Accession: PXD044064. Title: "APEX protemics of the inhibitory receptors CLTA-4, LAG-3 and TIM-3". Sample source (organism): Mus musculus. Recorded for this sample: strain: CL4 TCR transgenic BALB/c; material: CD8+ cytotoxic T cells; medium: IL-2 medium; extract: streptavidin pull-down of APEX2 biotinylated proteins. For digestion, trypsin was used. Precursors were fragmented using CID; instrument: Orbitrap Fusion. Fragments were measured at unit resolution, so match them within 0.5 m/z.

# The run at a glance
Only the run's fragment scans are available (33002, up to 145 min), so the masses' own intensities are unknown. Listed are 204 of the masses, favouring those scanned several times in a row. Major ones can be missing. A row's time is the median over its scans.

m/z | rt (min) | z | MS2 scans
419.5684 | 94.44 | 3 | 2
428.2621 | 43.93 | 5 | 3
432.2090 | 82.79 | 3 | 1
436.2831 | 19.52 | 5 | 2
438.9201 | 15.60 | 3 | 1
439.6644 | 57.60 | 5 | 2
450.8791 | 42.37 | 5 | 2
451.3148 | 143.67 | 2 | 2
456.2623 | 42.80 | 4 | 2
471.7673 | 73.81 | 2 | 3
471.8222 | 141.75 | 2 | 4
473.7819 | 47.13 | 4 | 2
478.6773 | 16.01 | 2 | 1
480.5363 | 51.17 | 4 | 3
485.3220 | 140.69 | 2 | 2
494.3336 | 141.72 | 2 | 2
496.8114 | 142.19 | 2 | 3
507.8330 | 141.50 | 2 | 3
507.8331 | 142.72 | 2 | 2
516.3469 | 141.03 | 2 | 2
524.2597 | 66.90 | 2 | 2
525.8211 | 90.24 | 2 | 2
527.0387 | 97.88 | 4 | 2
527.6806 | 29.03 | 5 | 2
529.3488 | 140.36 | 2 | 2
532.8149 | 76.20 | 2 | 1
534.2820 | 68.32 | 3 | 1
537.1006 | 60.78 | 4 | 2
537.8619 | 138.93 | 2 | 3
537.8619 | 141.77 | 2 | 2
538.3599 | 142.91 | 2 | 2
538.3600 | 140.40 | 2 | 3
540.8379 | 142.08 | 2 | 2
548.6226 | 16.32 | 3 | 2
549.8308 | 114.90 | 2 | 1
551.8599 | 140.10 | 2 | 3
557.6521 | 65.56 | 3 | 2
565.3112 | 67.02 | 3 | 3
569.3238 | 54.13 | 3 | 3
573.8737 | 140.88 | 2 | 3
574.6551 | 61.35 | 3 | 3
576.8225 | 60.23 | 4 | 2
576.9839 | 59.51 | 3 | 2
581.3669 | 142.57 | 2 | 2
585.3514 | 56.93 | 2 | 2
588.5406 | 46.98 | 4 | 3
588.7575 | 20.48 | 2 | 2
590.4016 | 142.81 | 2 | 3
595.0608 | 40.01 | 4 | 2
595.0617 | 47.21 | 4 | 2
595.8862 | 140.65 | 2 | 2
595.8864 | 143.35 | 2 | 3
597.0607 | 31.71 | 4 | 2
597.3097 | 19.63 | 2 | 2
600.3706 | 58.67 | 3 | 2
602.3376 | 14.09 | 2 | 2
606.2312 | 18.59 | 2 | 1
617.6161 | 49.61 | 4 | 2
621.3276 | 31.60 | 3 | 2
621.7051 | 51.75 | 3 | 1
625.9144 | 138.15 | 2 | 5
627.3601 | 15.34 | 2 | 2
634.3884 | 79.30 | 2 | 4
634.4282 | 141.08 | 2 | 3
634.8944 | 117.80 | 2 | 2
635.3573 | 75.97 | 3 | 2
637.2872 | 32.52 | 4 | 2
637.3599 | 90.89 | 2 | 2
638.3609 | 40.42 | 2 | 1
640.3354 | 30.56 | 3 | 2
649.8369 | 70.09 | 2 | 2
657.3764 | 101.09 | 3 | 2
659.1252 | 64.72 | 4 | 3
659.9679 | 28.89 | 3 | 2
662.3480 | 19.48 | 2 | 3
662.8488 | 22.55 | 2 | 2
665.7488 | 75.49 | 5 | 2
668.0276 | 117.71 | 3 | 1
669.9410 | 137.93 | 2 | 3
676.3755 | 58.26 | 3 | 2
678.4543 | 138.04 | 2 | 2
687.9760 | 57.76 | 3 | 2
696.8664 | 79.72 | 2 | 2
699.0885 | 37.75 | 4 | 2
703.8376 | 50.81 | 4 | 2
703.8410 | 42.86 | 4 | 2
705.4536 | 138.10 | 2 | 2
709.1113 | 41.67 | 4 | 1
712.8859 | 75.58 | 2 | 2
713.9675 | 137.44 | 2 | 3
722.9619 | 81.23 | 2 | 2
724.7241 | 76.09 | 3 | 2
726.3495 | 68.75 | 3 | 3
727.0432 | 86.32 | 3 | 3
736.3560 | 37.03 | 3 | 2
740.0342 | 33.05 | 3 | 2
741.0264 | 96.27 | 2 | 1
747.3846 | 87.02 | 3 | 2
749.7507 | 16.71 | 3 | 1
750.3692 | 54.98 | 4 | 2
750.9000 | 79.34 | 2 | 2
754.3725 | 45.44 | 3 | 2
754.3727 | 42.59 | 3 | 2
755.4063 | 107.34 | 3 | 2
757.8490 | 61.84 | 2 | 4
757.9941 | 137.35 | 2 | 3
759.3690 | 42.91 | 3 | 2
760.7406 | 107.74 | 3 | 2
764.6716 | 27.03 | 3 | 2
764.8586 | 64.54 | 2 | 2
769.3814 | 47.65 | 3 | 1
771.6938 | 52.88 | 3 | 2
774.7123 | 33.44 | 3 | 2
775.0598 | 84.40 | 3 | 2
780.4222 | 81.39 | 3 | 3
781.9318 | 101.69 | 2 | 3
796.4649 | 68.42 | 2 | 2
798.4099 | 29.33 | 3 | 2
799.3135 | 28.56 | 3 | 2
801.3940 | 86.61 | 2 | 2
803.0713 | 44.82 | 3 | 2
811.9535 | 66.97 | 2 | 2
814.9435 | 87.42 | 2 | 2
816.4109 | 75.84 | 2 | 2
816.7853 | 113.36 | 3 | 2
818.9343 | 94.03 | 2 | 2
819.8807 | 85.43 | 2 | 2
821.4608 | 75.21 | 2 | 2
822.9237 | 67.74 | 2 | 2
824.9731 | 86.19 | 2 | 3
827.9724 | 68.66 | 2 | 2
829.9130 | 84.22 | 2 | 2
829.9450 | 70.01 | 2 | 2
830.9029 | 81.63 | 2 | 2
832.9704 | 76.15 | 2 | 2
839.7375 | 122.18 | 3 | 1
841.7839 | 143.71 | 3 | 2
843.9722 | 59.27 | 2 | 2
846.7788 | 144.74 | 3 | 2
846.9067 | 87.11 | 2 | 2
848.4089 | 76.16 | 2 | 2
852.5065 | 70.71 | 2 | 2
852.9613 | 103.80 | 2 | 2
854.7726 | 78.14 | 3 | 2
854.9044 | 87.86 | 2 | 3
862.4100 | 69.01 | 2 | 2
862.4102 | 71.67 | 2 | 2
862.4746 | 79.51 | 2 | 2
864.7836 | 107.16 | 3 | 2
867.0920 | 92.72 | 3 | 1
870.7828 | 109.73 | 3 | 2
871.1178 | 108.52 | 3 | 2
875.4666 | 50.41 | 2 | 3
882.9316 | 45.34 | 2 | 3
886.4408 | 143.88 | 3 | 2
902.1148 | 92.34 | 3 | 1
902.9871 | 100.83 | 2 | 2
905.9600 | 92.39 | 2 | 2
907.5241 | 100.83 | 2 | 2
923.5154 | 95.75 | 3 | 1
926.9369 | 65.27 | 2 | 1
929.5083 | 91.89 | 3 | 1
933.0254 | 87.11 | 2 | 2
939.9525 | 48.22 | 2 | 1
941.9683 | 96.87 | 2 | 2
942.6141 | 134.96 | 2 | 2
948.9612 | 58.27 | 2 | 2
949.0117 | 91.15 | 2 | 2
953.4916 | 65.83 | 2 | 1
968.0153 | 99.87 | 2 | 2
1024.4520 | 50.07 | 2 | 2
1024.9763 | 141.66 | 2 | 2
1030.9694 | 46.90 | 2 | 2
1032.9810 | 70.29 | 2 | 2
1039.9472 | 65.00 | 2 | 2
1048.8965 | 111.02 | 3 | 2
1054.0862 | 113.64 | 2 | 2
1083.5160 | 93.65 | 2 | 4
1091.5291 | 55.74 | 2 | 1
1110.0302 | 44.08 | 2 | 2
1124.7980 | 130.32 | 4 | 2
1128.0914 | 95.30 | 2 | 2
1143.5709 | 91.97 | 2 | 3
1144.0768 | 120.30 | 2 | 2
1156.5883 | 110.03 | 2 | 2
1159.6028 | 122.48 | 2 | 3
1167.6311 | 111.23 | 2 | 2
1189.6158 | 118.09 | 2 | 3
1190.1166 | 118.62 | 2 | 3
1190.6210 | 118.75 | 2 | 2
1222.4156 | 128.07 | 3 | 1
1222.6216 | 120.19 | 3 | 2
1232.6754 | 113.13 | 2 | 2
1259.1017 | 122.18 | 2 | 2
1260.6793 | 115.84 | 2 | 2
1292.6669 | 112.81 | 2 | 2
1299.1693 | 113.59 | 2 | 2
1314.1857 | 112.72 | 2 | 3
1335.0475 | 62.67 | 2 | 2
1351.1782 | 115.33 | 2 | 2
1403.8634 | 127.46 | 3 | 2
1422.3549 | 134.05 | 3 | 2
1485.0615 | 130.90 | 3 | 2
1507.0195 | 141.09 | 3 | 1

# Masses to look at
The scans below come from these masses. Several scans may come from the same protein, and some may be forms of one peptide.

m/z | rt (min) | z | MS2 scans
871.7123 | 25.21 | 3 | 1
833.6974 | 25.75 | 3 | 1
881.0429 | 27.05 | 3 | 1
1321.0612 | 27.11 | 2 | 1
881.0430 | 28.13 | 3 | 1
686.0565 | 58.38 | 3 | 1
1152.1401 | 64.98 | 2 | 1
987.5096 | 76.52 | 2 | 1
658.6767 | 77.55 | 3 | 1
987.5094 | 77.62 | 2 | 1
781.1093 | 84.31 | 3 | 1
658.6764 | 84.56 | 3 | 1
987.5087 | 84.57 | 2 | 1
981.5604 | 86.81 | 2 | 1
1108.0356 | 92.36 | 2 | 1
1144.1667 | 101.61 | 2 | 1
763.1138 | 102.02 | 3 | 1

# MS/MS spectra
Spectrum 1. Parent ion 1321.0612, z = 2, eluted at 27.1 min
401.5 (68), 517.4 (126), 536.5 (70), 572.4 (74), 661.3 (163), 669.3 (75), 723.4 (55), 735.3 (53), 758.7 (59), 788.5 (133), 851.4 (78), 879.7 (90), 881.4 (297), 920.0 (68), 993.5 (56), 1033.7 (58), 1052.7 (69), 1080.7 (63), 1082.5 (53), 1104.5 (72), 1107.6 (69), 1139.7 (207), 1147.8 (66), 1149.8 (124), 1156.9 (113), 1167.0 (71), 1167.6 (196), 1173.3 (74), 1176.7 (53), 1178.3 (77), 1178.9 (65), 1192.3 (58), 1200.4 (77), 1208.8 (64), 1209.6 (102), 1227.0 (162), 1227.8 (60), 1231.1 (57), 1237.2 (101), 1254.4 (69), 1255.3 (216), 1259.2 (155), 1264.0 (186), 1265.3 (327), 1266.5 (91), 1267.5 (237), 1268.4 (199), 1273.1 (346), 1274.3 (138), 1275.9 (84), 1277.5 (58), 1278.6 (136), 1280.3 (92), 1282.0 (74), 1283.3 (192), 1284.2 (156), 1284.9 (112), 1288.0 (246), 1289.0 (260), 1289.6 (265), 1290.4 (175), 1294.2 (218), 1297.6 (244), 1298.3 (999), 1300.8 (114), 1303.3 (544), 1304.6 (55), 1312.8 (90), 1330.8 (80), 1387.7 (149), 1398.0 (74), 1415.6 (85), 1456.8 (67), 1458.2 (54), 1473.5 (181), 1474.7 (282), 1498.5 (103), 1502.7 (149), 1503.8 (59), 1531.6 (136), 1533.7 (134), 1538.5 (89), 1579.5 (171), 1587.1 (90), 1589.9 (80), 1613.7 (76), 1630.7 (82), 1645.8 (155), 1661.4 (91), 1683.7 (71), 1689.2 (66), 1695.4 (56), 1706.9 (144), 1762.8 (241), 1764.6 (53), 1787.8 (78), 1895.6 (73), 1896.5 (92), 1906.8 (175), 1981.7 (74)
Peak identities:
517.4 y7
661.3 y9 +SG
881.4 y11 +YG
1082.5 y14 +GGS
1474.7 y18
1762.8 y22
1906.8 y24 +GS
1178.3 y30^2
401.5 b3 +(tmt)-GGG
572.4 b6 +GGG
735.3 b7 +Y
879.7 b9 +GS
993.5 b11 +GG
1080.7 b12 +S
1167.6 b13 +S
1330.8 b14 +Y
1387.7 b15 +G
1502.7 b16 +S(fo)
1456.8 y18-H2O
1630.7 y20-H2O
851.4 a9
1052.7 a12
1139.7 y15 or a13
1149.8 y29^2 or b13-H2O
1503.8 b16 13C
Rank 1: (tmt)-GGGGGGYGSGGSSYGS(fo)GGGSYGSGGGGGGGR
How sure: 0.70
Close rivals: (tmt)-GGGGGGYGSGGSSYGSGGGS(fo)YGSGGGGGGGR (0.05); another sequence or form (0.25)
Source protein: Keratin, type II cytoskeletal 1 (KRT1, P04264, Homo sapiens) (or a close relative), a common contaminant, if the peptide is right

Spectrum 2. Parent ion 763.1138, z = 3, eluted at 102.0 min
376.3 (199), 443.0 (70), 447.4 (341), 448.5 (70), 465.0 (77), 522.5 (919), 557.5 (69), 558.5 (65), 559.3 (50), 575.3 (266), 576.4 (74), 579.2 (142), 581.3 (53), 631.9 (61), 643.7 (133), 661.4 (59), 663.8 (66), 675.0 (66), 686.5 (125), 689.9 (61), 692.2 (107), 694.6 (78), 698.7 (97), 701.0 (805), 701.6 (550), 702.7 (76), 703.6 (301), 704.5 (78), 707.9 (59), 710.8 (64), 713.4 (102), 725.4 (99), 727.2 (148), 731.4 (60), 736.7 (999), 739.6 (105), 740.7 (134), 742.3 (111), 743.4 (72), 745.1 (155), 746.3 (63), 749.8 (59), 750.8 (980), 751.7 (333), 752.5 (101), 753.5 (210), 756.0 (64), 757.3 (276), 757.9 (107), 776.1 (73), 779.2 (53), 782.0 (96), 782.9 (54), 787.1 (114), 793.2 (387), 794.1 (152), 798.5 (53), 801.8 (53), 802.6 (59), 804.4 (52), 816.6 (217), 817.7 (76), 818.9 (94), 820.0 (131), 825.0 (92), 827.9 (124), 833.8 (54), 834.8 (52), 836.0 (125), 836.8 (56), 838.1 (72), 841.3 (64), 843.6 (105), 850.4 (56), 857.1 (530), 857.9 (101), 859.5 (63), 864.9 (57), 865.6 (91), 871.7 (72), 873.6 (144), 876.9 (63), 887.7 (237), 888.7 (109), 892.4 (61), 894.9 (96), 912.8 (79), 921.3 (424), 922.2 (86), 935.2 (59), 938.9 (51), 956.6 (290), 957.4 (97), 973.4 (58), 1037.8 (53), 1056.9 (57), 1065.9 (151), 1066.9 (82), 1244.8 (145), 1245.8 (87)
Peak identities:
376.3 y1 +K(tmt)
447.4 y2 +A
703.6 y4 +QQ
816.6 y5 +L
887.7 y6 +A
1244.8 y9 +LED
701.6 b2 +(tmt)-NK(tmt)
522.5 b5^2 +LND
579.2 b6^2 +L
643.7 b7^2 +E
701.0 b8^2 +D
736.7 b9^2 +A
793.2 b10^2 +L
857.1 b11^2 +Q
921.3 b12^2 +Q
956.6 b13^2 +A
686.5 y4-NH3
757.3 prec-H2O^3
448.5 y2 13C
702.7 b2 13C
704.5 y4 13C
817.7 y5 13C
888.7 y6 13C
1245.8 y9 13C
Rank 1: (tmt)-NK(tmt)LNDLEDALQQAK(tmt)
How sure: 0.99
Close rivals: -
Source protein: Keratin, type II cytoskeletal 1 (KRT1, P04264, Homo sapiens) (or a close relative), a common contaminant

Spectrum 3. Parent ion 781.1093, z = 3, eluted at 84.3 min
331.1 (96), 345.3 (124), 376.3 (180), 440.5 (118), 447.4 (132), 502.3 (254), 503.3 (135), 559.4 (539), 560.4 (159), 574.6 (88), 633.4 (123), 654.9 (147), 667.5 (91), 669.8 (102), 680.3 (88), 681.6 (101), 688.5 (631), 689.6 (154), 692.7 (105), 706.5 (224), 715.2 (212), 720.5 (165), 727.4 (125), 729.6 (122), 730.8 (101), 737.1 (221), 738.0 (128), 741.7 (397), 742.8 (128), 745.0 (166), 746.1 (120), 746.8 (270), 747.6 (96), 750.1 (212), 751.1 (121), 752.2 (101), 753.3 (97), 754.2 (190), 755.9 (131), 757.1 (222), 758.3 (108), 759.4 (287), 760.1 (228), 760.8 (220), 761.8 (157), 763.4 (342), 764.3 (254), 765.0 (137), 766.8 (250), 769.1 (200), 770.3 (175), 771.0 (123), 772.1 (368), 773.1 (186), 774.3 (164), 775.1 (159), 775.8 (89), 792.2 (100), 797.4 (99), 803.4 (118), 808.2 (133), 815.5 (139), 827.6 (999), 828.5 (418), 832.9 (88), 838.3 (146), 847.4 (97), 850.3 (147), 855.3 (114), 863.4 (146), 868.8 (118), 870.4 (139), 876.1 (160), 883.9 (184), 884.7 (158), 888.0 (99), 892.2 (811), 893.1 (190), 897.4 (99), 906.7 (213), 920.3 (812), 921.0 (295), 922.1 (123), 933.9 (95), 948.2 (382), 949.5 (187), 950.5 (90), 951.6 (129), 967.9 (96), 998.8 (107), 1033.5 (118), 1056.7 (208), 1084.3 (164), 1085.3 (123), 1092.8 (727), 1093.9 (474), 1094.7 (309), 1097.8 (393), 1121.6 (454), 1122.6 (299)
Peak identities:
376.3 y1 +K(tmt)
447.4 y2 +A
688.5 y4 +LQ
803.4 y5 +D
892.2 y12^2
345.3 b1 +(tmt)-D
559.4 b3 +VD
850.3 b6 +GAY
720.5 b9^2 +MTK(tmt)
827.6 b11^2 +VD
948.2 b13^2 +LQ
560.4 b3 13C
689.6 y4 13C
Rank 1: (tmt)-DVDGAYMTK(tmt)VDLQAK(tmt)
How sure: 0.99
Close rivals: -
Source protein: Keratin, type II cytoskeletal 1 (KRT1, P04264, Homo sapiens) (or a close relative), a common contaminant

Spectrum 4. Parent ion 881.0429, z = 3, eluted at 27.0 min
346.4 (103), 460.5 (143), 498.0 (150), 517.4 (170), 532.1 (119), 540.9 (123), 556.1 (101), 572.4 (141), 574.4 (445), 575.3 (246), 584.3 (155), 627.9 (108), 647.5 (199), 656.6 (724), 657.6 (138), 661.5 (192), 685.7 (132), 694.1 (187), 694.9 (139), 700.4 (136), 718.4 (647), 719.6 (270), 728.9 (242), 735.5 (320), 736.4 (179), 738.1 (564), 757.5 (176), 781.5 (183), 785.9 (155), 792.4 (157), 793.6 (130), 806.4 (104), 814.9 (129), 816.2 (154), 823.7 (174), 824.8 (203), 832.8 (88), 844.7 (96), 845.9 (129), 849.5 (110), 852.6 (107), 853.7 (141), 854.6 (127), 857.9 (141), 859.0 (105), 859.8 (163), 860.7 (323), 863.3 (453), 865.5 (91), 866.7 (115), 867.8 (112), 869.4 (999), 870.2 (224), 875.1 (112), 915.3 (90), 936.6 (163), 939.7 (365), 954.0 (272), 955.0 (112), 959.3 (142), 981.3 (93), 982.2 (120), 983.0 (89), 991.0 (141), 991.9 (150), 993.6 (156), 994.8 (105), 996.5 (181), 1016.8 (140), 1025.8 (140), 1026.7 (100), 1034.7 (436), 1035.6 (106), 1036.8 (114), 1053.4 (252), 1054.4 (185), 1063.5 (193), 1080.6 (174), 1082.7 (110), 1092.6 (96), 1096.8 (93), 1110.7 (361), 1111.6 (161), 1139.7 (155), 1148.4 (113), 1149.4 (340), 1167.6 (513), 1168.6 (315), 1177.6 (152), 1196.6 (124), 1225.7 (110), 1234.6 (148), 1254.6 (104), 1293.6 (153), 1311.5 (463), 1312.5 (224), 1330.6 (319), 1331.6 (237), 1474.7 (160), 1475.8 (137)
Peak identities:
346.4 y4
460.5 y6 +GG
517.4 y7 +G
574.4 y8 +G
661.5 y9 +S
718.4 y10 +G
996.5 y12 +S(fo)Y
1110.7 y14 +GG
584.3 y15^2 +G
1254.6 y16 +S
627.9 y16^2
1311.5 y17 +G
656.6 y17^2
781.5 y19^2 +SY
853.7 y21^2 +GS
1149.4 y29^2
572.4 b6
735.5 b7 +Y
792.4 b8 +G
936.6 b10 +SG
993.6 b11 +G
1080.6 b12 +S
1330.6 b14 +SY
823.7 b19^2
991.0 b22^2 +S(fo)YG
1034.7 b23^2 +S
700.4 y10-H2O
1082.7 b25-H2O^2
738.1 y18^2 or b16^2
1092.6 y27^2 or y14-H2O
1167.6 y15 or b13
1474.7 y18 or b16
719.6 y10 13C
736.4 b7 13C
994.8 b11 13C
1111.6 y14 13C
1312.5 y17 13C
1331.6 b14 13C
Rank 1: (tmt)-GGGGGGYGSGGSSYGSGGGS(fo)YGSGGGGGGGR
How sure: 0.75
Close rivals: (tmt)-GGGGGGYGSGGSSYGS(fo)GGGSYGSGGGGGGGR (0.10); another sequence or form (0.15)
Source protein: Keratin, type II cytoskeletal 1 (KRT1, P04264, Homo sapiens) (or a close relative), a common contaminant

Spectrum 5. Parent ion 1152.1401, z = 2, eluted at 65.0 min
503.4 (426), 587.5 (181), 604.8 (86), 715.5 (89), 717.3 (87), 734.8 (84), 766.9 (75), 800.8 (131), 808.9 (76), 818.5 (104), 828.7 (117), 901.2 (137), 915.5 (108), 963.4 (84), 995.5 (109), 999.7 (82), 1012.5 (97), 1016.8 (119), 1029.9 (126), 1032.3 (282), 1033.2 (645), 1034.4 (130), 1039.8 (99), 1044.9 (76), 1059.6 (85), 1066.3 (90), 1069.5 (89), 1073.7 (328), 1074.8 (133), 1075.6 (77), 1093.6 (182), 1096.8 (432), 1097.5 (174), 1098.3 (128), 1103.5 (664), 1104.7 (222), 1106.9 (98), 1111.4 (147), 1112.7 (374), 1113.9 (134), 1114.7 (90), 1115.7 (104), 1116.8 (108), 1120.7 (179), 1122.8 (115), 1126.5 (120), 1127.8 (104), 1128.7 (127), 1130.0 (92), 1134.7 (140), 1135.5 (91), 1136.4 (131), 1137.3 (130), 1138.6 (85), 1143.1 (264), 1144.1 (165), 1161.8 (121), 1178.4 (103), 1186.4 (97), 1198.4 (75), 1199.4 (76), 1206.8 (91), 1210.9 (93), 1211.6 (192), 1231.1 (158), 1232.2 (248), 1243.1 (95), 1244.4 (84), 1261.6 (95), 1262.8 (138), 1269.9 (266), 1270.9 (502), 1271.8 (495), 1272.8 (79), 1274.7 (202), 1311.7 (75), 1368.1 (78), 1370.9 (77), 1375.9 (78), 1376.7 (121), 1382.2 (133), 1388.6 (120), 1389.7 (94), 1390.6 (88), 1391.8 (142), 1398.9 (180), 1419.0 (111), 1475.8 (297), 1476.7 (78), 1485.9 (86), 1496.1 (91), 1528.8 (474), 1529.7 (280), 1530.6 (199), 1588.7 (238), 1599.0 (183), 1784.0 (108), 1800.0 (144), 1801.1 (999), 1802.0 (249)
Peak identities:
503.4 y4
818.5 y7 +ISD
1274.7 y11
1388.6 y12 +N
1475.8 y13 +S
1588.7 y14 +I
587.5 b1 +(tmt)-K(tmt)
715.5 b2 +Q
828.7 b3 +I
915.5 b4 +S
1270.9 b7 +NLQ
1398.9 b8 +Q
1485.9 b9 +S
1599.0 b10 +I
1801.1 b12 +SD
1784.0 b12-NH3
1370.9 a8
1143.1 prec-H2O^2
1271.8 b7 13C
1389.7 y12 13C
1476.7 y13 13C
1802.0 b12 13C
Rank 1: (tmt)-K(tmt)QISNLQQSISDAEQR
How sure: 0.99
Close rivals: -
Source protein: Keratin, type II cytoskeletal 1 (KRT1, P04264, Homo sapiens) (or a close relative), a common contaminant

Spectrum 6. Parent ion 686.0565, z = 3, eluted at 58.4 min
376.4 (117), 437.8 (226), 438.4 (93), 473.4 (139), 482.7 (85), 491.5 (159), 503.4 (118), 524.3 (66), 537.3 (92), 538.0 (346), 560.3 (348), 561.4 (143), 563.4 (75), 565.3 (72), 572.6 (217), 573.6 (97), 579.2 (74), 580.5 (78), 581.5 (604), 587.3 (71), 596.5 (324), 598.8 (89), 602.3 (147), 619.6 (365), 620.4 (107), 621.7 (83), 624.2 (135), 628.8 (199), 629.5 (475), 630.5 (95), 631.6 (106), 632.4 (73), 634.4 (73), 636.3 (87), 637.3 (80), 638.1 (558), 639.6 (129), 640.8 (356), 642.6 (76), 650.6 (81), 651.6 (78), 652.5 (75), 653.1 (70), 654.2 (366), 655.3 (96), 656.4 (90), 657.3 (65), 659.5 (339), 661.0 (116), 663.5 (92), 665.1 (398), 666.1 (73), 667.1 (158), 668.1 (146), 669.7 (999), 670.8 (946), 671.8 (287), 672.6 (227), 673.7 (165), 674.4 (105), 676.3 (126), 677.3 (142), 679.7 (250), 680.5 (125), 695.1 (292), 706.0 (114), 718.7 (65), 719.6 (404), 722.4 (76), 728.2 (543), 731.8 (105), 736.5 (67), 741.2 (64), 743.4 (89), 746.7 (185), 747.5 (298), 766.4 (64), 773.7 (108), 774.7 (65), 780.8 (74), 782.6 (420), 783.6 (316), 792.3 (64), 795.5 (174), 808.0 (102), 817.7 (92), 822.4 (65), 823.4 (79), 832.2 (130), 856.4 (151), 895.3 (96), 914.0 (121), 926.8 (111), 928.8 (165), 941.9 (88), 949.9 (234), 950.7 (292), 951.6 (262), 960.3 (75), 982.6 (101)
Peak identities:
376.4 y1 +K(tmt)
619.6 y3 +QS(fo)
782.6 y4 +Y
895.3 y5 +L
982.6 y6 +S
674.4 b2 +(tmt)-SK(tmt)
538.0 b6^2
581.5 b7^2 +S
638.1 b8^2 +L
719.6 b9^2 +Y
473.4 b5^2 or y2-H2O
620.4 y3 13C
Rank 1: (tmt)-SK(tmt)AEAESLYQS(fo)K(tmt)
How sure: 0.90
Close rivals: -
Source protein: Keratin, type II cytoskeletal 1 (KRT1, P04264, Homo sapiens) (or a close relative), a common contaminant

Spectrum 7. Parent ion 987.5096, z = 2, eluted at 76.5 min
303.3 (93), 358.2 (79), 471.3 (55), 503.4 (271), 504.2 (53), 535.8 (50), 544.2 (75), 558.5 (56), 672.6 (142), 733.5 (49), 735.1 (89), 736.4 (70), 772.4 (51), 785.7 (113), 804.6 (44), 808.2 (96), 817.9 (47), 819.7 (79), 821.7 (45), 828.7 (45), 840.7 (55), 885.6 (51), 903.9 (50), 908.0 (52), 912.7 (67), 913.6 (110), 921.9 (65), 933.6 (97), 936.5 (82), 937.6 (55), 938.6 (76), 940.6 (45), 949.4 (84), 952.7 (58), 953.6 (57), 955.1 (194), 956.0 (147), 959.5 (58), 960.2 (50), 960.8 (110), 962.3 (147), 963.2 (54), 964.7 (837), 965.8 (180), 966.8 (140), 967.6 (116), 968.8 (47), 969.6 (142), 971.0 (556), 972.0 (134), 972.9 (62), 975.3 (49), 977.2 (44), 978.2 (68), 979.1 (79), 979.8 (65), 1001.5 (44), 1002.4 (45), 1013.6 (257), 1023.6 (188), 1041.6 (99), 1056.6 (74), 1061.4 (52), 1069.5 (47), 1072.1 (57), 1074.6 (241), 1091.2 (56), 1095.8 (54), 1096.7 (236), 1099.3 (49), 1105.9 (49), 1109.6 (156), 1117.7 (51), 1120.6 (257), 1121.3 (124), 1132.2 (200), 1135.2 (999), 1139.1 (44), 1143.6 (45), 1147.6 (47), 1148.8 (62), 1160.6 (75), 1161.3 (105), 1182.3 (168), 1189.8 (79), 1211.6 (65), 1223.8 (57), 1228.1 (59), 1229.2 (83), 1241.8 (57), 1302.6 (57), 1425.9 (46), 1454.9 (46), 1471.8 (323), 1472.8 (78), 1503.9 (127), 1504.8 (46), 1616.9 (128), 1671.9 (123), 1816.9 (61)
Peak identities:
303.3 y2 +QR
503.4 y4 +AE
733.5 y6 +S(fo)D
933.6 y8 +SI
1302.6 y11 +LQQ
1503.9 y13 +SN
1616.9 y14 +I
358.2 b1 +(tmt)-Q
471.3 b2 +I
558.5 b3 +S
672.6 b4 +N
785.7 b5 +L
913.6 b6 +Q
1041.6 b7 +Q
1241.8 b9 +SI
1471.8 b11 +S(fo)D
1671.9 b13 +AE
1023.6 b7-H2O
1223.8 b9-H2O
1454.9 b11-NH3
885.6 a6
504.2 y4 13C
1472.8 b11 13C
1504.8 y13 13C
Rank 1: (tmt)-QISNLQQSIS(fo)DAEQR
How sure: 0.85
Close rivals: another sequence or form (0.15)
Source protein: Keratin, type II cytoskeletal 1 (KRT1, P04264, Homo sapiens) (or a close relative), a common contaminant

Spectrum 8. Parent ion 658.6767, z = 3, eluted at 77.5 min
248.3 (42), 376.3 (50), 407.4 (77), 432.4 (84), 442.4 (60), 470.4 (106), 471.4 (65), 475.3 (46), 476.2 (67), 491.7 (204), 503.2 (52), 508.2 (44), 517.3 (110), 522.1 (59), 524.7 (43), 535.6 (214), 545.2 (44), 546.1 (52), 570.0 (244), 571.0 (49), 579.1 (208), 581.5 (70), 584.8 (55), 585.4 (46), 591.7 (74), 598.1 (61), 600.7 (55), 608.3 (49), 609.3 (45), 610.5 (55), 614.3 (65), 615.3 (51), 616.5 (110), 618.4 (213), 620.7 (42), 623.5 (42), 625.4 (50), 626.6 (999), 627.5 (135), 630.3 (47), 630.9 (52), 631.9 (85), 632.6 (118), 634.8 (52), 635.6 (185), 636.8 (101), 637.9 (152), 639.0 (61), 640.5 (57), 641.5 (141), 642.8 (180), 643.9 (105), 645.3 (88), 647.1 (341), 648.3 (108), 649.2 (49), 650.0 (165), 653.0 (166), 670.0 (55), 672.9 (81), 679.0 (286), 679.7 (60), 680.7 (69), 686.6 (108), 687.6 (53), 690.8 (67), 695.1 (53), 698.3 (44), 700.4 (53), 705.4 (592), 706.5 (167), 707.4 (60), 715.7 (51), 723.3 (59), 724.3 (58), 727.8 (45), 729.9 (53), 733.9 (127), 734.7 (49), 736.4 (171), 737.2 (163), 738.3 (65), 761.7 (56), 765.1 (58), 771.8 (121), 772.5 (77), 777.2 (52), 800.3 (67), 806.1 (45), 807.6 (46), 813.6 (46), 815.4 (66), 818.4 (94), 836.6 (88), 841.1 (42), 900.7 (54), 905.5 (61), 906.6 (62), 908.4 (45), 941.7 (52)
Compared with scan 5, this peptide measures about 329.26 Da lighter. Recurring here: that scan's y4 and y7. Shifted by that mass: that scan's b7 to 941.7 (b6 here).
Peak identities:
432.4 y3 +EQR
503.2 y4 +A
618.4 y5 +D
705.4 y6 +S
818.4 y7 +I
905.5 y8 +S
517.3 y9^2 +Q
637.9 y11^2 +LQ
700.4 b4
813.6 b5 +L
941.7 b6 +Q
535.6 b7^2 +Q
579.1 b8^2 +S
635.6 b9^2 +I
679.0 b10^2 +S
736.4 b11^2 +D
771.8 b12^2 +A
836.6 b13^2 +E
570.0 b8-H2O^2
626.6 b9-H2O^2
653.0 prec-H2O^3
706.5 y6 13C
Rank 1: (tmt)-QIS(fo)NLQQSISDAEQR
How sure: 0.85
Close rivals: another sequence or form (0.15)
Source protein: Keratin, type II cytoskeletal 1 (KRT1, P04264, Homo sapiens) (or a close relative), a common contaminant

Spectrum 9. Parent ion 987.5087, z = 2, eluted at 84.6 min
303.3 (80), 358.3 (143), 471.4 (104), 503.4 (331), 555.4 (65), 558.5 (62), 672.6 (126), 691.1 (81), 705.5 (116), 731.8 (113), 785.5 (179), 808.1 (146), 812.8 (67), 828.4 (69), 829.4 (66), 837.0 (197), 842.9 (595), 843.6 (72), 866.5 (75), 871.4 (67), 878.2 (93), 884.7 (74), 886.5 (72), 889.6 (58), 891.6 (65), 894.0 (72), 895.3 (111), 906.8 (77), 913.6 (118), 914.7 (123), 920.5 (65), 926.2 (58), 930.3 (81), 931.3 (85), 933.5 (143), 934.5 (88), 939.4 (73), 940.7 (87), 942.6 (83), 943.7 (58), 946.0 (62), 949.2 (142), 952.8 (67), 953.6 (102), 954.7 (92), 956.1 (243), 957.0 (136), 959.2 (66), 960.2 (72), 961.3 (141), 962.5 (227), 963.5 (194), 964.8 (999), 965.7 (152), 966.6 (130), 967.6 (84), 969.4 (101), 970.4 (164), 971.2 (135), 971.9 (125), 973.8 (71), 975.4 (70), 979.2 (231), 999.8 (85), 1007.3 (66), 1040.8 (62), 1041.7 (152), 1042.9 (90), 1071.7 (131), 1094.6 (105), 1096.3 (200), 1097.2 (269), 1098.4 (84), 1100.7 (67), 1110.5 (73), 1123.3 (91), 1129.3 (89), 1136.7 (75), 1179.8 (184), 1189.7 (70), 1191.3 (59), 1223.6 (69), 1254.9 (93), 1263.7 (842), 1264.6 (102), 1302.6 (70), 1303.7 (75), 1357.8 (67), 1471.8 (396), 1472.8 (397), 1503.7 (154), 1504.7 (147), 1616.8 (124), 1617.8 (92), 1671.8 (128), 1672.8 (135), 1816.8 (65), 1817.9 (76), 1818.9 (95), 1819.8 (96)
The same precursor as scan 7, but 8 min later. Recurring here: scan 7's b11, b13, y2, y4, y8, y11, y13 and y14.
Peak identities:
303.3 y2 +QR
503.4 y4 +AE
933.5 y8
1189.7 y10 +QQ
1302.6 y11 +L
1503.7 y13 +SN
1616.8 y14 +I
358.3 b1 +(tmt)-Q
471.4 b2 +I
558.5 b3 +S
672.6 b4 +N
785.5 b5 +L
913.6 b6 +Q
1041.7 b7 +Q
1471.8 b11
1671.8 b13 +AE
828.4 y7-H2O
1223.6 b9-H2O
1100.7 a8
934.5 y8 13C
1042.9 b7 13C
1472.8 b11 13C
1504.7 y13 13C
1617.8 y14 13C
1672.8 b13 13C
Rank 1: (tmt)-QISNLQQSIS(fo)DAEQR
How sure: 0.80
Close rivals: another sequence or form (0.20)
Source protein: Keratin, type II cytoskeletal 1 (KRT1, P04264, Homo sapiens) (or a close relative), a common contaminant, if the peptide is right

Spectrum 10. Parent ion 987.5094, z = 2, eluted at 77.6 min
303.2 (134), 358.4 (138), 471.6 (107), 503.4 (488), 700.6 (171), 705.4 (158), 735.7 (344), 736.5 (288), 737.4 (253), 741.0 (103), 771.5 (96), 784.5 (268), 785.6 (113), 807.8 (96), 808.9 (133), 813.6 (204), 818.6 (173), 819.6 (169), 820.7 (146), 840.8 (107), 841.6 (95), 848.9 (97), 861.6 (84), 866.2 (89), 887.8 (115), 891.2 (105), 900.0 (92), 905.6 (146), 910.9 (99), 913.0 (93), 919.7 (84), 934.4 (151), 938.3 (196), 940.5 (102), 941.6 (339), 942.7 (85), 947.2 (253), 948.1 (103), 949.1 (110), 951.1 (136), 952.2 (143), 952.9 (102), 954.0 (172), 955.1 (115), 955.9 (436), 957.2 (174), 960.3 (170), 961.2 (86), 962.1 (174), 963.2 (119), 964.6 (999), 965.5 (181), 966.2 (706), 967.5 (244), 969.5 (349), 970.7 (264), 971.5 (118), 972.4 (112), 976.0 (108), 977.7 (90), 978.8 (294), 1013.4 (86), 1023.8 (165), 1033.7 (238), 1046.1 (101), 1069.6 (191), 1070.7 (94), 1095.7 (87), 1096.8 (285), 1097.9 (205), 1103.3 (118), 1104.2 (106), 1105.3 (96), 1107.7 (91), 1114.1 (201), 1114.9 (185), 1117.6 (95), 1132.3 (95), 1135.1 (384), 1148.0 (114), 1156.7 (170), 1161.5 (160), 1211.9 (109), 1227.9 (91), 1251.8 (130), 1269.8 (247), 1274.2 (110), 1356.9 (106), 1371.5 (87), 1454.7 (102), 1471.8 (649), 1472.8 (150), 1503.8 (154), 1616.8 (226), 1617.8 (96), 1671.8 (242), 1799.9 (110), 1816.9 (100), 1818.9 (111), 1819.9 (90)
Same precursor as scan 7. A modification may sit on another residue here, which would move the fragments between the two sites. The peaks in common include scan 7's b1, b2, b11, b13, y2, y4, y13 and y14.
Peak identities:
303.2 y2 +QR
503.4 y4 +AE
705.4 y6 +SD
818.6 y7 +I
905.6 y8 +S
1033.7 y9 +Q
1161.5 y10 +Q
1503.8 y13 +S(fo)NL
1616.8 y14 +I
358.4 b1 +(tmt)-Q
471.6 b2 +I
700.6 b4 +S(fo)N
813.6 b5 +L
941.6 b6 +Q
1069.6 b7 +Q
1156.7 b8 +S
1269.8 b9 +I
1356.9 b10 +S
1471.8 b11 +D
1671.8 b13 +AE
1799.9 b14 +Q
1251.8 b9-H2O
978.8 prec-H2O^2
942.7 b6 13C
1070.7 b7 13C
1472.8 b11 13C
1617.8 y14 13C
Rank 1: (tmt)-QIS(fo)NLQQSISDAEQR
How sure: 0.90
Close rivals: -
Source protein: Keratin, type II cytoskeletal 1 (KRT1, P04264, Homo sapiens) (or a close relative), a common contaminant

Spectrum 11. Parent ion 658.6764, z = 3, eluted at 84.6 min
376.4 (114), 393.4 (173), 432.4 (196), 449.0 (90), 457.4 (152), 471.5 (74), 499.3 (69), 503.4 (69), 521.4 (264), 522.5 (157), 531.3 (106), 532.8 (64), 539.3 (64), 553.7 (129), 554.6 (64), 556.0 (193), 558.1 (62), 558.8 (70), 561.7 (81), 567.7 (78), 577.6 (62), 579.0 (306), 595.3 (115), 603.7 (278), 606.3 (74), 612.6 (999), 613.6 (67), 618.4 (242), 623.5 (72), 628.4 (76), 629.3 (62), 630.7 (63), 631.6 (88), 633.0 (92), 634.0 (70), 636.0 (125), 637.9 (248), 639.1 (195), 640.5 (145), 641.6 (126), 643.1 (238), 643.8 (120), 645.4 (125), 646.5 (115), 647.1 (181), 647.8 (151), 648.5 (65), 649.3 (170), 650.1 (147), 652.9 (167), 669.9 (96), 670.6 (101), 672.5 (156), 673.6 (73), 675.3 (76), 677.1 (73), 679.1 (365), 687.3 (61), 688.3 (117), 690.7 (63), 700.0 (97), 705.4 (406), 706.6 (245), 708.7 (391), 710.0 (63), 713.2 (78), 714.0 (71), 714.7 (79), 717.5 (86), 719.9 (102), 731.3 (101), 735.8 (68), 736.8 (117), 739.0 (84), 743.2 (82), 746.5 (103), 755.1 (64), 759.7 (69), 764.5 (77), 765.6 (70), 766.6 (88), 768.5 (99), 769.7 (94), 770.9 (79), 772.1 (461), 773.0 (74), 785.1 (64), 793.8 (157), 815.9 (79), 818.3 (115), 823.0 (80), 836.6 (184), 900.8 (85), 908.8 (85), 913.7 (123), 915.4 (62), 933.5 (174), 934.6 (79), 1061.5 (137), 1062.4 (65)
Same precursor as scan 8, but 7 min later. A modification may sit on another residue here, which would move the fragments between the two sites. The peaks in common include that scan's b8^2, b10^2, b12^2, b13^2, y3, y4, y5 and y6.
Peak identities:
432.4 y3 +EQR
503.4 y4 +A
618.4 y5 +D
705.4 y6 +S
933.5 y8 +S(fo)I
1061.5 y9 +Q
531.3 y9^2
595.3 y10^2 +Q
708.7 y12^2 +NL
471.5 b2 +(tmt)-QI
672.5 b4 +SN
913.7 b6 +LQ
521.4 b7^2 +Q
579.0 b8^2 +S(fo)
679.1 b10^2 +IS
772.1 b12^2 +DA
836.6 b13^2 +E
900.8 b14^2 +Q
673.6 b4 13C
934.6 y8 13C
1062.4 y9 13C
Rank 1: (tmt)-QISNLQQS(fo)ISDAEQR
How sure: 0.90
Close rivals: -
Source protein: Keratin, type II cytoskeletal 1 (KRT1, P04264, Homo sapiens) (or a close relative), a common contaminant

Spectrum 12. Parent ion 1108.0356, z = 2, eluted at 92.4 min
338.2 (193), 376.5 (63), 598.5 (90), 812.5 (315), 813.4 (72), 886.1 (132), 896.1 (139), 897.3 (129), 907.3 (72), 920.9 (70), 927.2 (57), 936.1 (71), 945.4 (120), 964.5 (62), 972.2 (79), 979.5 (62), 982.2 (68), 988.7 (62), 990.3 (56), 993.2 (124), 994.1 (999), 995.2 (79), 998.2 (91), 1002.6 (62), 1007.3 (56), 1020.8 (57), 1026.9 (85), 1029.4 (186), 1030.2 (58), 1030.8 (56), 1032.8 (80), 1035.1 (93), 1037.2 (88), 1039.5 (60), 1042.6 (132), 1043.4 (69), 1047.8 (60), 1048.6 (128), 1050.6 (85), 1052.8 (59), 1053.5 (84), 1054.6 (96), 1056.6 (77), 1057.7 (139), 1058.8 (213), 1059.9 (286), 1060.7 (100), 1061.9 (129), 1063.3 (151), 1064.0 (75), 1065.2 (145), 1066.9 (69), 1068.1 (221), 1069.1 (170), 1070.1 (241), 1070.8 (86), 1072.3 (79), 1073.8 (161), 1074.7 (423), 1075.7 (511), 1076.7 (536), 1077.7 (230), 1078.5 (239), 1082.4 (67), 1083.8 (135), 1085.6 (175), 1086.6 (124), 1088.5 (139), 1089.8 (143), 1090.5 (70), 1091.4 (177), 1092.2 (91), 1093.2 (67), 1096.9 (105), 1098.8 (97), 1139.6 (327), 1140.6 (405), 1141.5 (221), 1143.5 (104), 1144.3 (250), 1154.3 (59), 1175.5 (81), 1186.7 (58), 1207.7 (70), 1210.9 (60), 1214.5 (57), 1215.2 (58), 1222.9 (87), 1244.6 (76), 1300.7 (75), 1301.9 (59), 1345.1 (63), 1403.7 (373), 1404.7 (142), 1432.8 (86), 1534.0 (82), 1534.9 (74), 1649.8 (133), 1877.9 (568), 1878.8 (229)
Peak identities:
338.2 y2 +YR
812.5 y6
927.2 y7 +D
886.1 y12^2
994.1 y14^2 +SE
1403.7 b10
1877.9 b14
1143.5 b8-NH3
813.4 y6 13C
1404.7 b10 13C
1878.8 b14 13C
Rank 1: LDSELK(tmt)NMQDMVEDYR
How sure: 0.99
Close rivals: -
Source protein: Keratin, type II cytoskeletal 1 (KRT1, P04264, Homo sapiens) (or a close relative), a common contaminant

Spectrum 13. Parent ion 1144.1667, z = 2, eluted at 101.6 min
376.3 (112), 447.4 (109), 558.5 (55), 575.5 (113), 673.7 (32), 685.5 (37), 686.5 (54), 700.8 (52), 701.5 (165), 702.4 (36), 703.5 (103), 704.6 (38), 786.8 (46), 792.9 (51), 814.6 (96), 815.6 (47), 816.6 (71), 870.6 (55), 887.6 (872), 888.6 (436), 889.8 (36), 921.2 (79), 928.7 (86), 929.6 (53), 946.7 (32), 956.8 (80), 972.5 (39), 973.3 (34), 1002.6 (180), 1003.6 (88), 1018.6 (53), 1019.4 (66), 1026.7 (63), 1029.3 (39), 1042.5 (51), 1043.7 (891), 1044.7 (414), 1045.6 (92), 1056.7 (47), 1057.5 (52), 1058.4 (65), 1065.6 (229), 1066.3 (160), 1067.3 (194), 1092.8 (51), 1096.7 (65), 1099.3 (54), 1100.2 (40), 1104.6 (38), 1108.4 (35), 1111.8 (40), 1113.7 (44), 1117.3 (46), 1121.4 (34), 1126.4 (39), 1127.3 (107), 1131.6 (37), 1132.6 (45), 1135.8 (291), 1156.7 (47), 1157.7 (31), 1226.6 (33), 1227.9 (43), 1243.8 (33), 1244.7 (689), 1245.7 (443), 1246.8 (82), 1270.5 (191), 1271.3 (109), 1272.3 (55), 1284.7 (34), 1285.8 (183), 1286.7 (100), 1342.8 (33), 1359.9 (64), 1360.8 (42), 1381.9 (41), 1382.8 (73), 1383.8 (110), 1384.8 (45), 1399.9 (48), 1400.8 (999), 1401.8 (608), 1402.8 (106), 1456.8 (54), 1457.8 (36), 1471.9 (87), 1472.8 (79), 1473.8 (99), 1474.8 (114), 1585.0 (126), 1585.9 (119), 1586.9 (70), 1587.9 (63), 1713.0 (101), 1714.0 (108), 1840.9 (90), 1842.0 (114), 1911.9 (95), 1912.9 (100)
The same neutral mass as scan 2, in a different charge state and at about the same time. Recurring here: scan 2's b2, y1, y2, y4, y5, y6 and y9.
Peak identities:
376.3 y1 +K(tmt)
447.4 y2 +A
575.5 y3 +Q
703.5 y4 +Q
816.6 y5 +L
887.6 y6 +A
1002.6 y7 +D
1131.6 y8 +E
1244.7 y9 +L
1359.9 y10 +D
1473.8 y11 +N
701.5 b2 +(tmt)-NK(tmt)
814.6 b3 +L
928.7 b4 +N
1043.7 b5 +D
1156.7 b6 +L
1285.8 b7 +E
1400.8 b8 +D
1471.9 b9 +A
1585.0 b10 +L
1713.0 b11 +Q
1840.9 b12 +Q
558.5 y3-NH3
685.5 y4-H2O
686.5 y4-NH3
870.6 y6-NH3
1113.7 y8-H2O
1342.8 y10-NH3
1456.8 y11-NH3
1026.7 b5-NH3
1382.8 b8-H2O
1383.8 b8-NH3
702.4 b2 13C
704.6 y4 13C
815.6 b3 13C
888.6 y6 13C
929.6 b4 13C
1003.6 y7 13C
1044.7 b5 13C
1157.7 b6 13C
1245.7 y9 13C
1286.7 b7 13C
1360.8 y10 13C
1384.8 b8-NH3 13C
1401.8 b8 13C
1457.8 y11-NH3 13C
1472.8 b9 13C
1474.8 y11 13C
1585.9 b10 13C
1714.0 b11 13C
1842.0 b12 13C
Rank 1: (tmt)-NK(tmt)LNDLEDALQQAK(tmt)
How sure: 0.99
Close rivals: -
Source protein: Keratin, type II cytoskeletal 1 (KRT1, P04264, Homo sapiens) (or a close relative), a common contaminant

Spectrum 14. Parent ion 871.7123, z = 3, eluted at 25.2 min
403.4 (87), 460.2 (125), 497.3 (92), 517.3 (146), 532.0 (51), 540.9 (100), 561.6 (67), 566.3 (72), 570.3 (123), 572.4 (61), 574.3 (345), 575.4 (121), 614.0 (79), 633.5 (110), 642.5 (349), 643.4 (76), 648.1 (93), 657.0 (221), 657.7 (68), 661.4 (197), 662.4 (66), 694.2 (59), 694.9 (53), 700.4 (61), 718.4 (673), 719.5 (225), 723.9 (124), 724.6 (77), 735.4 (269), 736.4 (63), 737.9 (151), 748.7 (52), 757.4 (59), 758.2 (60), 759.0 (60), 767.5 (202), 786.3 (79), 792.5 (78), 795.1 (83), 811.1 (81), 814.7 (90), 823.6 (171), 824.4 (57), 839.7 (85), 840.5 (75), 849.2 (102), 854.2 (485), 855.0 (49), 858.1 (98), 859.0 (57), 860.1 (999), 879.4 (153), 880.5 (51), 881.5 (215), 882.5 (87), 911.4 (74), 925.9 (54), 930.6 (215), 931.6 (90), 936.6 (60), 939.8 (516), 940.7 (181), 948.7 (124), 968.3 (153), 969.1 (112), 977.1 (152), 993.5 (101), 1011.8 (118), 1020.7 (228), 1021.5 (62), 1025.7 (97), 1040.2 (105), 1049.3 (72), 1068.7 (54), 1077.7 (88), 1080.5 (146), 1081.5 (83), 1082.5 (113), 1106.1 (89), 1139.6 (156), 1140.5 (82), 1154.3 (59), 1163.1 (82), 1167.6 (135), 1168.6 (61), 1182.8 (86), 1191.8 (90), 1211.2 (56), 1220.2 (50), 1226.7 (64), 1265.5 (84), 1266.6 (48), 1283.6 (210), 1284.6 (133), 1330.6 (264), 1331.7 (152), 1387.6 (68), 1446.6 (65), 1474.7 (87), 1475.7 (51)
Peak identities:
403.4 y5
460.2 y6 +G
517.3 y7 +G
574.3 y8 +G
661.4 y9 +S
718.4 y10 +G
881.5 y11 +Y
1082.5 y14 +GGS
1139.6 y15 +G
570.3 y15^2
1226.7 y16 +S
614.0 y16^2
1283.6 y17 +G
642.5 y17^2
1446.6 y18 +Y
723.9 y18^2
767.5 y19^2 +S
811.1 y20^2 +S
839.7 y21^2 +G
911.4 y23^2 +SG
572.4 b6
735.4 b7 +Y
792.5 b8 +G
879.4 b9 +S
936.6 b10 +G
993.5 b11 +G
1080.5 b12 +S
1167.6 b13 +S
1330.6 b14 +Y
1387.6 b15 +G
1474.7 b16 +S
737.9 b16^2
795.1 b18^2 +GG
823.6 b19^2 +G
948.7 b21^2 +SY
977.1 b22^2 +G
1020.7 b23^2 +S
1077.7 b25^2 +GG
1106.1 b26^2 +G
1163.1 b28^2 +GG
1191.8 b29^2 +G
1220.2 b30^2 +G
700.4 y10-H2O
633.5 y17-H2O^2
757.4 b17-H2O^2
858.1 b20-H2O^2
1040.2 b24-H2O^2
1068.7 b25-H2O^2
1182.8 b29-H2O^2
1211.2 b30-H2O^2
497.3 b5-H2O or b11^2
939.8 y24^2 or b21-H2O^2
575.4 y8 13C
662.4 y9 13C
719.5 y10 13C
736.4 b7 13C
880.5 b9 13C
882.5 y11 13C
1081.5 b12 13C
1140.5 y15 13C
1168.6 b13 13C
1284.6 y17 13C
1331.7 b14 13C
1475.7 b16 13C
Rank 1: (tmt)-GGGGGGYGSGGSSYGSGGGSYGSGGGGGGGR
How sure: 0.99
Close rivals: -
Source protein: Keratin, type II cytoskeletal 1 (KRT1, P04264, Homo sapiens) (or a close relative), a common contaminant

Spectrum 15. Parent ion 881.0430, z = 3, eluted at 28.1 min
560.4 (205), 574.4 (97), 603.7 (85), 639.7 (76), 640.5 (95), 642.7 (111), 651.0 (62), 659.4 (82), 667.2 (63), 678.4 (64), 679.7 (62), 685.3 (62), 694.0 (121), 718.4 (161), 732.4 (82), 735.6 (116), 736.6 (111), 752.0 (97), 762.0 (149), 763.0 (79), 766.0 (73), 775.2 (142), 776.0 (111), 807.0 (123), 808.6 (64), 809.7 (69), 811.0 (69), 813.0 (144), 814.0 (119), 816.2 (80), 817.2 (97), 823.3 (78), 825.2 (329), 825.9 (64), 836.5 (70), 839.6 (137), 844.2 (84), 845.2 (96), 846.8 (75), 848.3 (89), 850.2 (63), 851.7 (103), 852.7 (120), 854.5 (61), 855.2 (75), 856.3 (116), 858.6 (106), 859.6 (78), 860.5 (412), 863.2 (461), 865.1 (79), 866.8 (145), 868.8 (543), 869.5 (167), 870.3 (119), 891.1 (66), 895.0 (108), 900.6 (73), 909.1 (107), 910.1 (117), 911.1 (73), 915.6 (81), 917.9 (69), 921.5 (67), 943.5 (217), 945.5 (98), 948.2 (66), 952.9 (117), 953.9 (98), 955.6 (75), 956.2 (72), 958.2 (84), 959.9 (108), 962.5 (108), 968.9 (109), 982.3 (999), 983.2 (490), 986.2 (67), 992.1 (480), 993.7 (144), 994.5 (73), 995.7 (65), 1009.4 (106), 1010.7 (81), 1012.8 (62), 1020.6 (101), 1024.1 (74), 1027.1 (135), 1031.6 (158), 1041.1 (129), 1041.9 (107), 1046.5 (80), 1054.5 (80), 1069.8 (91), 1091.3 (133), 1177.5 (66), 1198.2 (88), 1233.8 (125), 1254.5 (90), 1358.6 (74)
Peak identities: none
Rank 1: no confident match

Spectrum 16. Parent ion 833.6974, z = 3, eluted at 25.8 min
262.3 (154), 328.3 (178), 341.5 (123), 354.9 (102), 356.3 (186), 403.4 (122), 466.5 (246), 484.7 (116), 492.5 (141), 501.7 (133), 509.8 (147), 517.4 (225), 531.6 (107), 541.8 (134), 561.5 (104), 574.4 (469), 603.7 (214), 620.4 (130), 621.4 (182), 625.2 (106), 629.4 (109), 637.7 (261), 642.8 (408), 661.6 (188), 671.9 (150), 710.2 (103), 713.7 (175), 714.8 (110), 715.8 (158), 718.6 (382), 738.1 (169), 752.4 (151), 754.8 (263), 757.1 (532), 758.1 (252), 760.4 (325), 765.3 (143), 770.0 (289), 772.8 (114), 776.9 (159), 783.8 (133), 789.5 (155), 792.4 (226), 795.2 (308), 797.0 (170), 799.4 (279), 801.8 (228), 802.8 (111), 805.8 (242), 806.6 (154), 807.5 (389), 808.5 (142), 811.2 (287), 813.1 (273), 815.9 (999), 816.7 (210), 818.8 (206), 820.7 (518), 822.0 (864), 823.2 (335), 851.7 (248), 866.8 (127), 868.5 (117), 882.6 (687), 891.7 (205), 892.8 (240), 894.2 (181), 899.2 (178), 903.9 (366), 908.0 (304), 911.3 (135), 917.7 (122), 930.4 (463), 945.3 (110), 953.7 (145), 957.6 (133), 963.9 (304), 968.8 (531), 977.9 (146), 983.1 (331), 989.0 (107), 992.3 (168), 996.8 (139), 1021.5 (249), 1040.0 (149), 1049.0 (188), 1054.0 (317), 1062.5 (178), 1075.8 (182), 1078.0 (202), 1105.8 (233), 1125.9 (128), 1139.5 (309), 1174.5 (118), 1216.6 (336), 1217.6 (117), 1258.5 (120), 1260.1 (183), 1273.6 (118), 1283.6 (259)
Relative to scan 14, the neutral mass is about 114.04 Da lighter. Recurring here: scan 14's y5, y7, y8, y9, y10, y15, y17 and y20^2. Moved by the same mass, divided by the ion's charge: that scan's b7 to 621.4 (b5 here), b9 to 765.3 (b7 here), b14 to 1216.6 (b12 here), b15 to 1273.6 (b13 here), b18^2 to 738.1 (b16^2 here).
Peak identities:
403.4 y5
517.4 y7 +GG
574.4 y8 +G
661.6 y9 +S
718.6 y10 +G
968.8 y12 +SY
541.8 y14^2 +GG
1139.5 y15 +G
1283.6 y17 +GS
811.2 y20^2 +SSY
1021.5 y25^2
621.4 b5
765.3 b7 +GS
1216.6 b12
1273.6 b13 +G
738.1 b16^2 +SGG
891.7 b19^2 +GSY
963.9 b21^2 +GS
992.3 b22^2 +G
1049.0 b24^2 +GG
328.3 y4-H2O
882.6 b19-H2O^2
983.1 b22-H2O^2
1217.6 b12 13C
Rank 1: (tmt)-GGGGYGSGGSSYGSGGGSYGSGGGGGGGR
How sure: 0.99
Close rivals: -
Source protein: Keratin, type II cytoskeletal 1 (KRT1, P04264, Homo sapiens) (or a close relative), a common contaminant

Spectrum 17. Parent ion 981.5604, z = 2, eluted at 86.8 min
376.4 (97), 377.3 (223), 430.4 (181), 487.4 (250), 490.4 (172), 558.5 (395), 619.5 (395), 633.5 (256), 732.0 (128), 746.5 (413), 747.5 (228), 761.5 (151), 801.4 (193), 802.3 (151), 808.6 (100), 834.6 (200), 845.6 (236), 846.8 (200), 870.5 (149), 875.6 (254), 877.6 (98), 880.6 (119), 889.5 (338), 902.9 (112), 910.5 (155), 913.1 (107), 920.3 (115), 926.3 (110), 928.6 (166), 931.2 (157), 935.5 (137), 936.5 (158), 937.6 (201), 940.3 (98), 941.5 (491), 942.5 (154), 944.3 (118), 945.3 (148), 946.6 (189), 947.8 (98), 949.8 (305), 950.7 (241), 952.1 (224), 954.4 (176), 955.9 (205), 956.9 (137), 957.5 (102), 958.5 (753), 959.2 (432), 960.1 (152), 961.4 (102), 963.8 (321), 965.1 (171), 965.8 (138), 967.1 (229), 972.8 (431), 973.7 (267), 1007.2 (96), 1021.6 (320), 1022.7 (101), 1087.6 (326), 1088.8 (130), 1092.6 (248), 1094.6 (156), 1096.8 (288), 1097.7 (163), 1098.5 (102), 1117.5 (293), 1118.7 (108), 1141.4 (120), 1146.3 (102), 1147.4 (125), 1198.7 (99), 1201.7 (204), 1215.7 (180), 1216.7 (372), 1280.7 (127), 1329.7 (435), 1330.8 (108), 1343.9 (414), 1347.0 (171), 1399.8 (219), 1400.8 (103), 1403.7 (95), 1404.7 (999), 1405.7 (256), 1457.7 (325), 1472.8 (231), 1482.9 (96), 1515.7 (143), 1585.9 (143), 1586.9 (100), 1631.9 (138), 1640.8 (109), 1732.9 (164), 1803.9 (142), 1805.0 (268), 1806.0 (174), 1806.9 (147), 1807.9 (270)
Peak identities:
376.4 y1 +K(tmt)
633.5 y3 +QT(fo)
746.5 y4 +L
845.6 y5 +V
1087.6 y7 +NQ
1215.7 y8 +Q
1343.9 y9 +Q
1472.8 y10 +E
1585.9 y11 +L
377.3 b1 +(tmt)-F
490.4 b2 +L
619.5 b3 +E
875.6 b5 +QQ
1117.5 b7 +NQ
1216.7 b8 +V
1329.7 b9 +L
1457.7 b10 +Q
487.4 y6^2 or y2-H2O
1198.7 b8-H2O or y8-NH3
972.8 prec-H2O^2
1118.7 b7 13C
1330.8 b9 13C
Rank 1: (tmt)-FLEQQNQVLQT(fo)K(tmt)
How sure: 0.90
Close rivals: -
Source protein: Keratin, type II cytoskeletal 1 (KRT1, P04264, Homo sapiens) (or a close relative), a common contaminant

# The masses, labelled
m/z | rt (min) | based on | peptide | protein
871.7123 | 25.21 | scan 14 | (tmt)-GGGGGGYGSGGSSYGSGGGSYGSGGGGGGGR | KRT1 of Homo sapiens (or a close relative), a contaminant
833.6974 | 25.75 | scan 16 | (tmt)-GGGGYGSGGSSYGSGGGSYGSGGGGGGGR | KRT1 of Homo sapiens (or a close relative), a contaminant
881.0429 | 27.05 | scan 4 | (tmt)-GGGGGGYGSGGSSYGSGGGS(fo)YGSGGGGGGGR (site uncertain) | KRT1 of Homo sapiens (or a close relative), a contaminant
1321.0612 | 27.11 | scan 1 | (tmt)-GGGGGGYGSGGSSYGS(fo)GGGSYGSGGGGGGGR (uncertain) | KRT1 of Homo sapiens (or a close relative), a contaminant, if the peptide is right
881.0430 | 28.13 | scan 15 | unlabelled | -
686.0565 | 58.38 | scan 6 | (tmt)-SK(tmt)AEAESLYQS(fo)K(tmt) | KRT1 of Homo sapiens (or a close relative), a contaminant
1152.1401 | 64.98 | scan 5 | (tmt)-K(tmt)QISNLQQSISDAEQR | KRT1 of Homo sapiens (or a close relative), a contaminant
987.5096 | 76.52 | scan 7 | (tmt)-QISNLQQSIS(fo)DAEQR | KRT1 of Homo sapiens (or a close relative), a contaminant
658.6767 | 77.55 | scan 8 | (tmt)-QIS(fo)NLQQSISDAEQR | KRT1 of Homo sapiens (or a close relative), a contaminant
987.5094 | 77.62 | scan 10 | (tmt)-QIS(fo)NLQQSISDAEQR | KRT1 of Homo sapiens (or a close relative), a contaminant
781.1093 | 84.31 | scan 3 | (tmt)-DVDGAYMTK(tmt)VDLQAK(tmt) | KRT1 of Homo sapiens (or a close relative), a contaminant
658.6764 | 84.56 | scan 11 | (tmt)-QISNLQQS(fo)ISDAEQR | KRT1 of Homo sapiens (or a close relative), a contaminant
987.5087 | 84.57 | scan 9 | (tmt)-QISNLQQSIS(fo)DAEQR (uncertain) | KRT1 of Homo sapiens (or a close relative), a contaminant, if the peptide is right
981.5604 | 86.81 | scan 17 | (tmt)-FLEQQNQVLQT(fo)K(tmt) | KRT1 of Homo sapiens (or a close relative), a contaminant
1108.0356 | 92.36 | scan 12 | LDSELK(tmt)NMQDMVEDYR | KRT1 of Homo sapiens (or a close relative), a contaminant
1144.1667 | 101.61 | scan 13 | (tmt)-NK(tmt)LNDLEDALQQAK(tmt) | KRT1 of Homo sapiens (or a close relative), a contaminant
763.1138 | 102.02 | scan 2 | (tmt)-NK(tmt)LNDLEDALQQAK(tmt) | KRT1 of Homo sapiens (or a close relative), a contaminant

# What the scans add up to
- Scans 2, 3, 4, 5, 6, 7, 8, 10, 11, 12, 13, 14, 16 and 17: 9 peptides of Keratin, type II cytoskeletal 1 (KRT1, P04264, Homo sapiens), a common contaminant. These scans cover residues 200-211, 252-267, 290-304, 365-376, 417-432, 442-455 and 519-549 of its 644 residues. 1 of the peptides could also come from a close relative. Scans 1 and 9 may belong here too.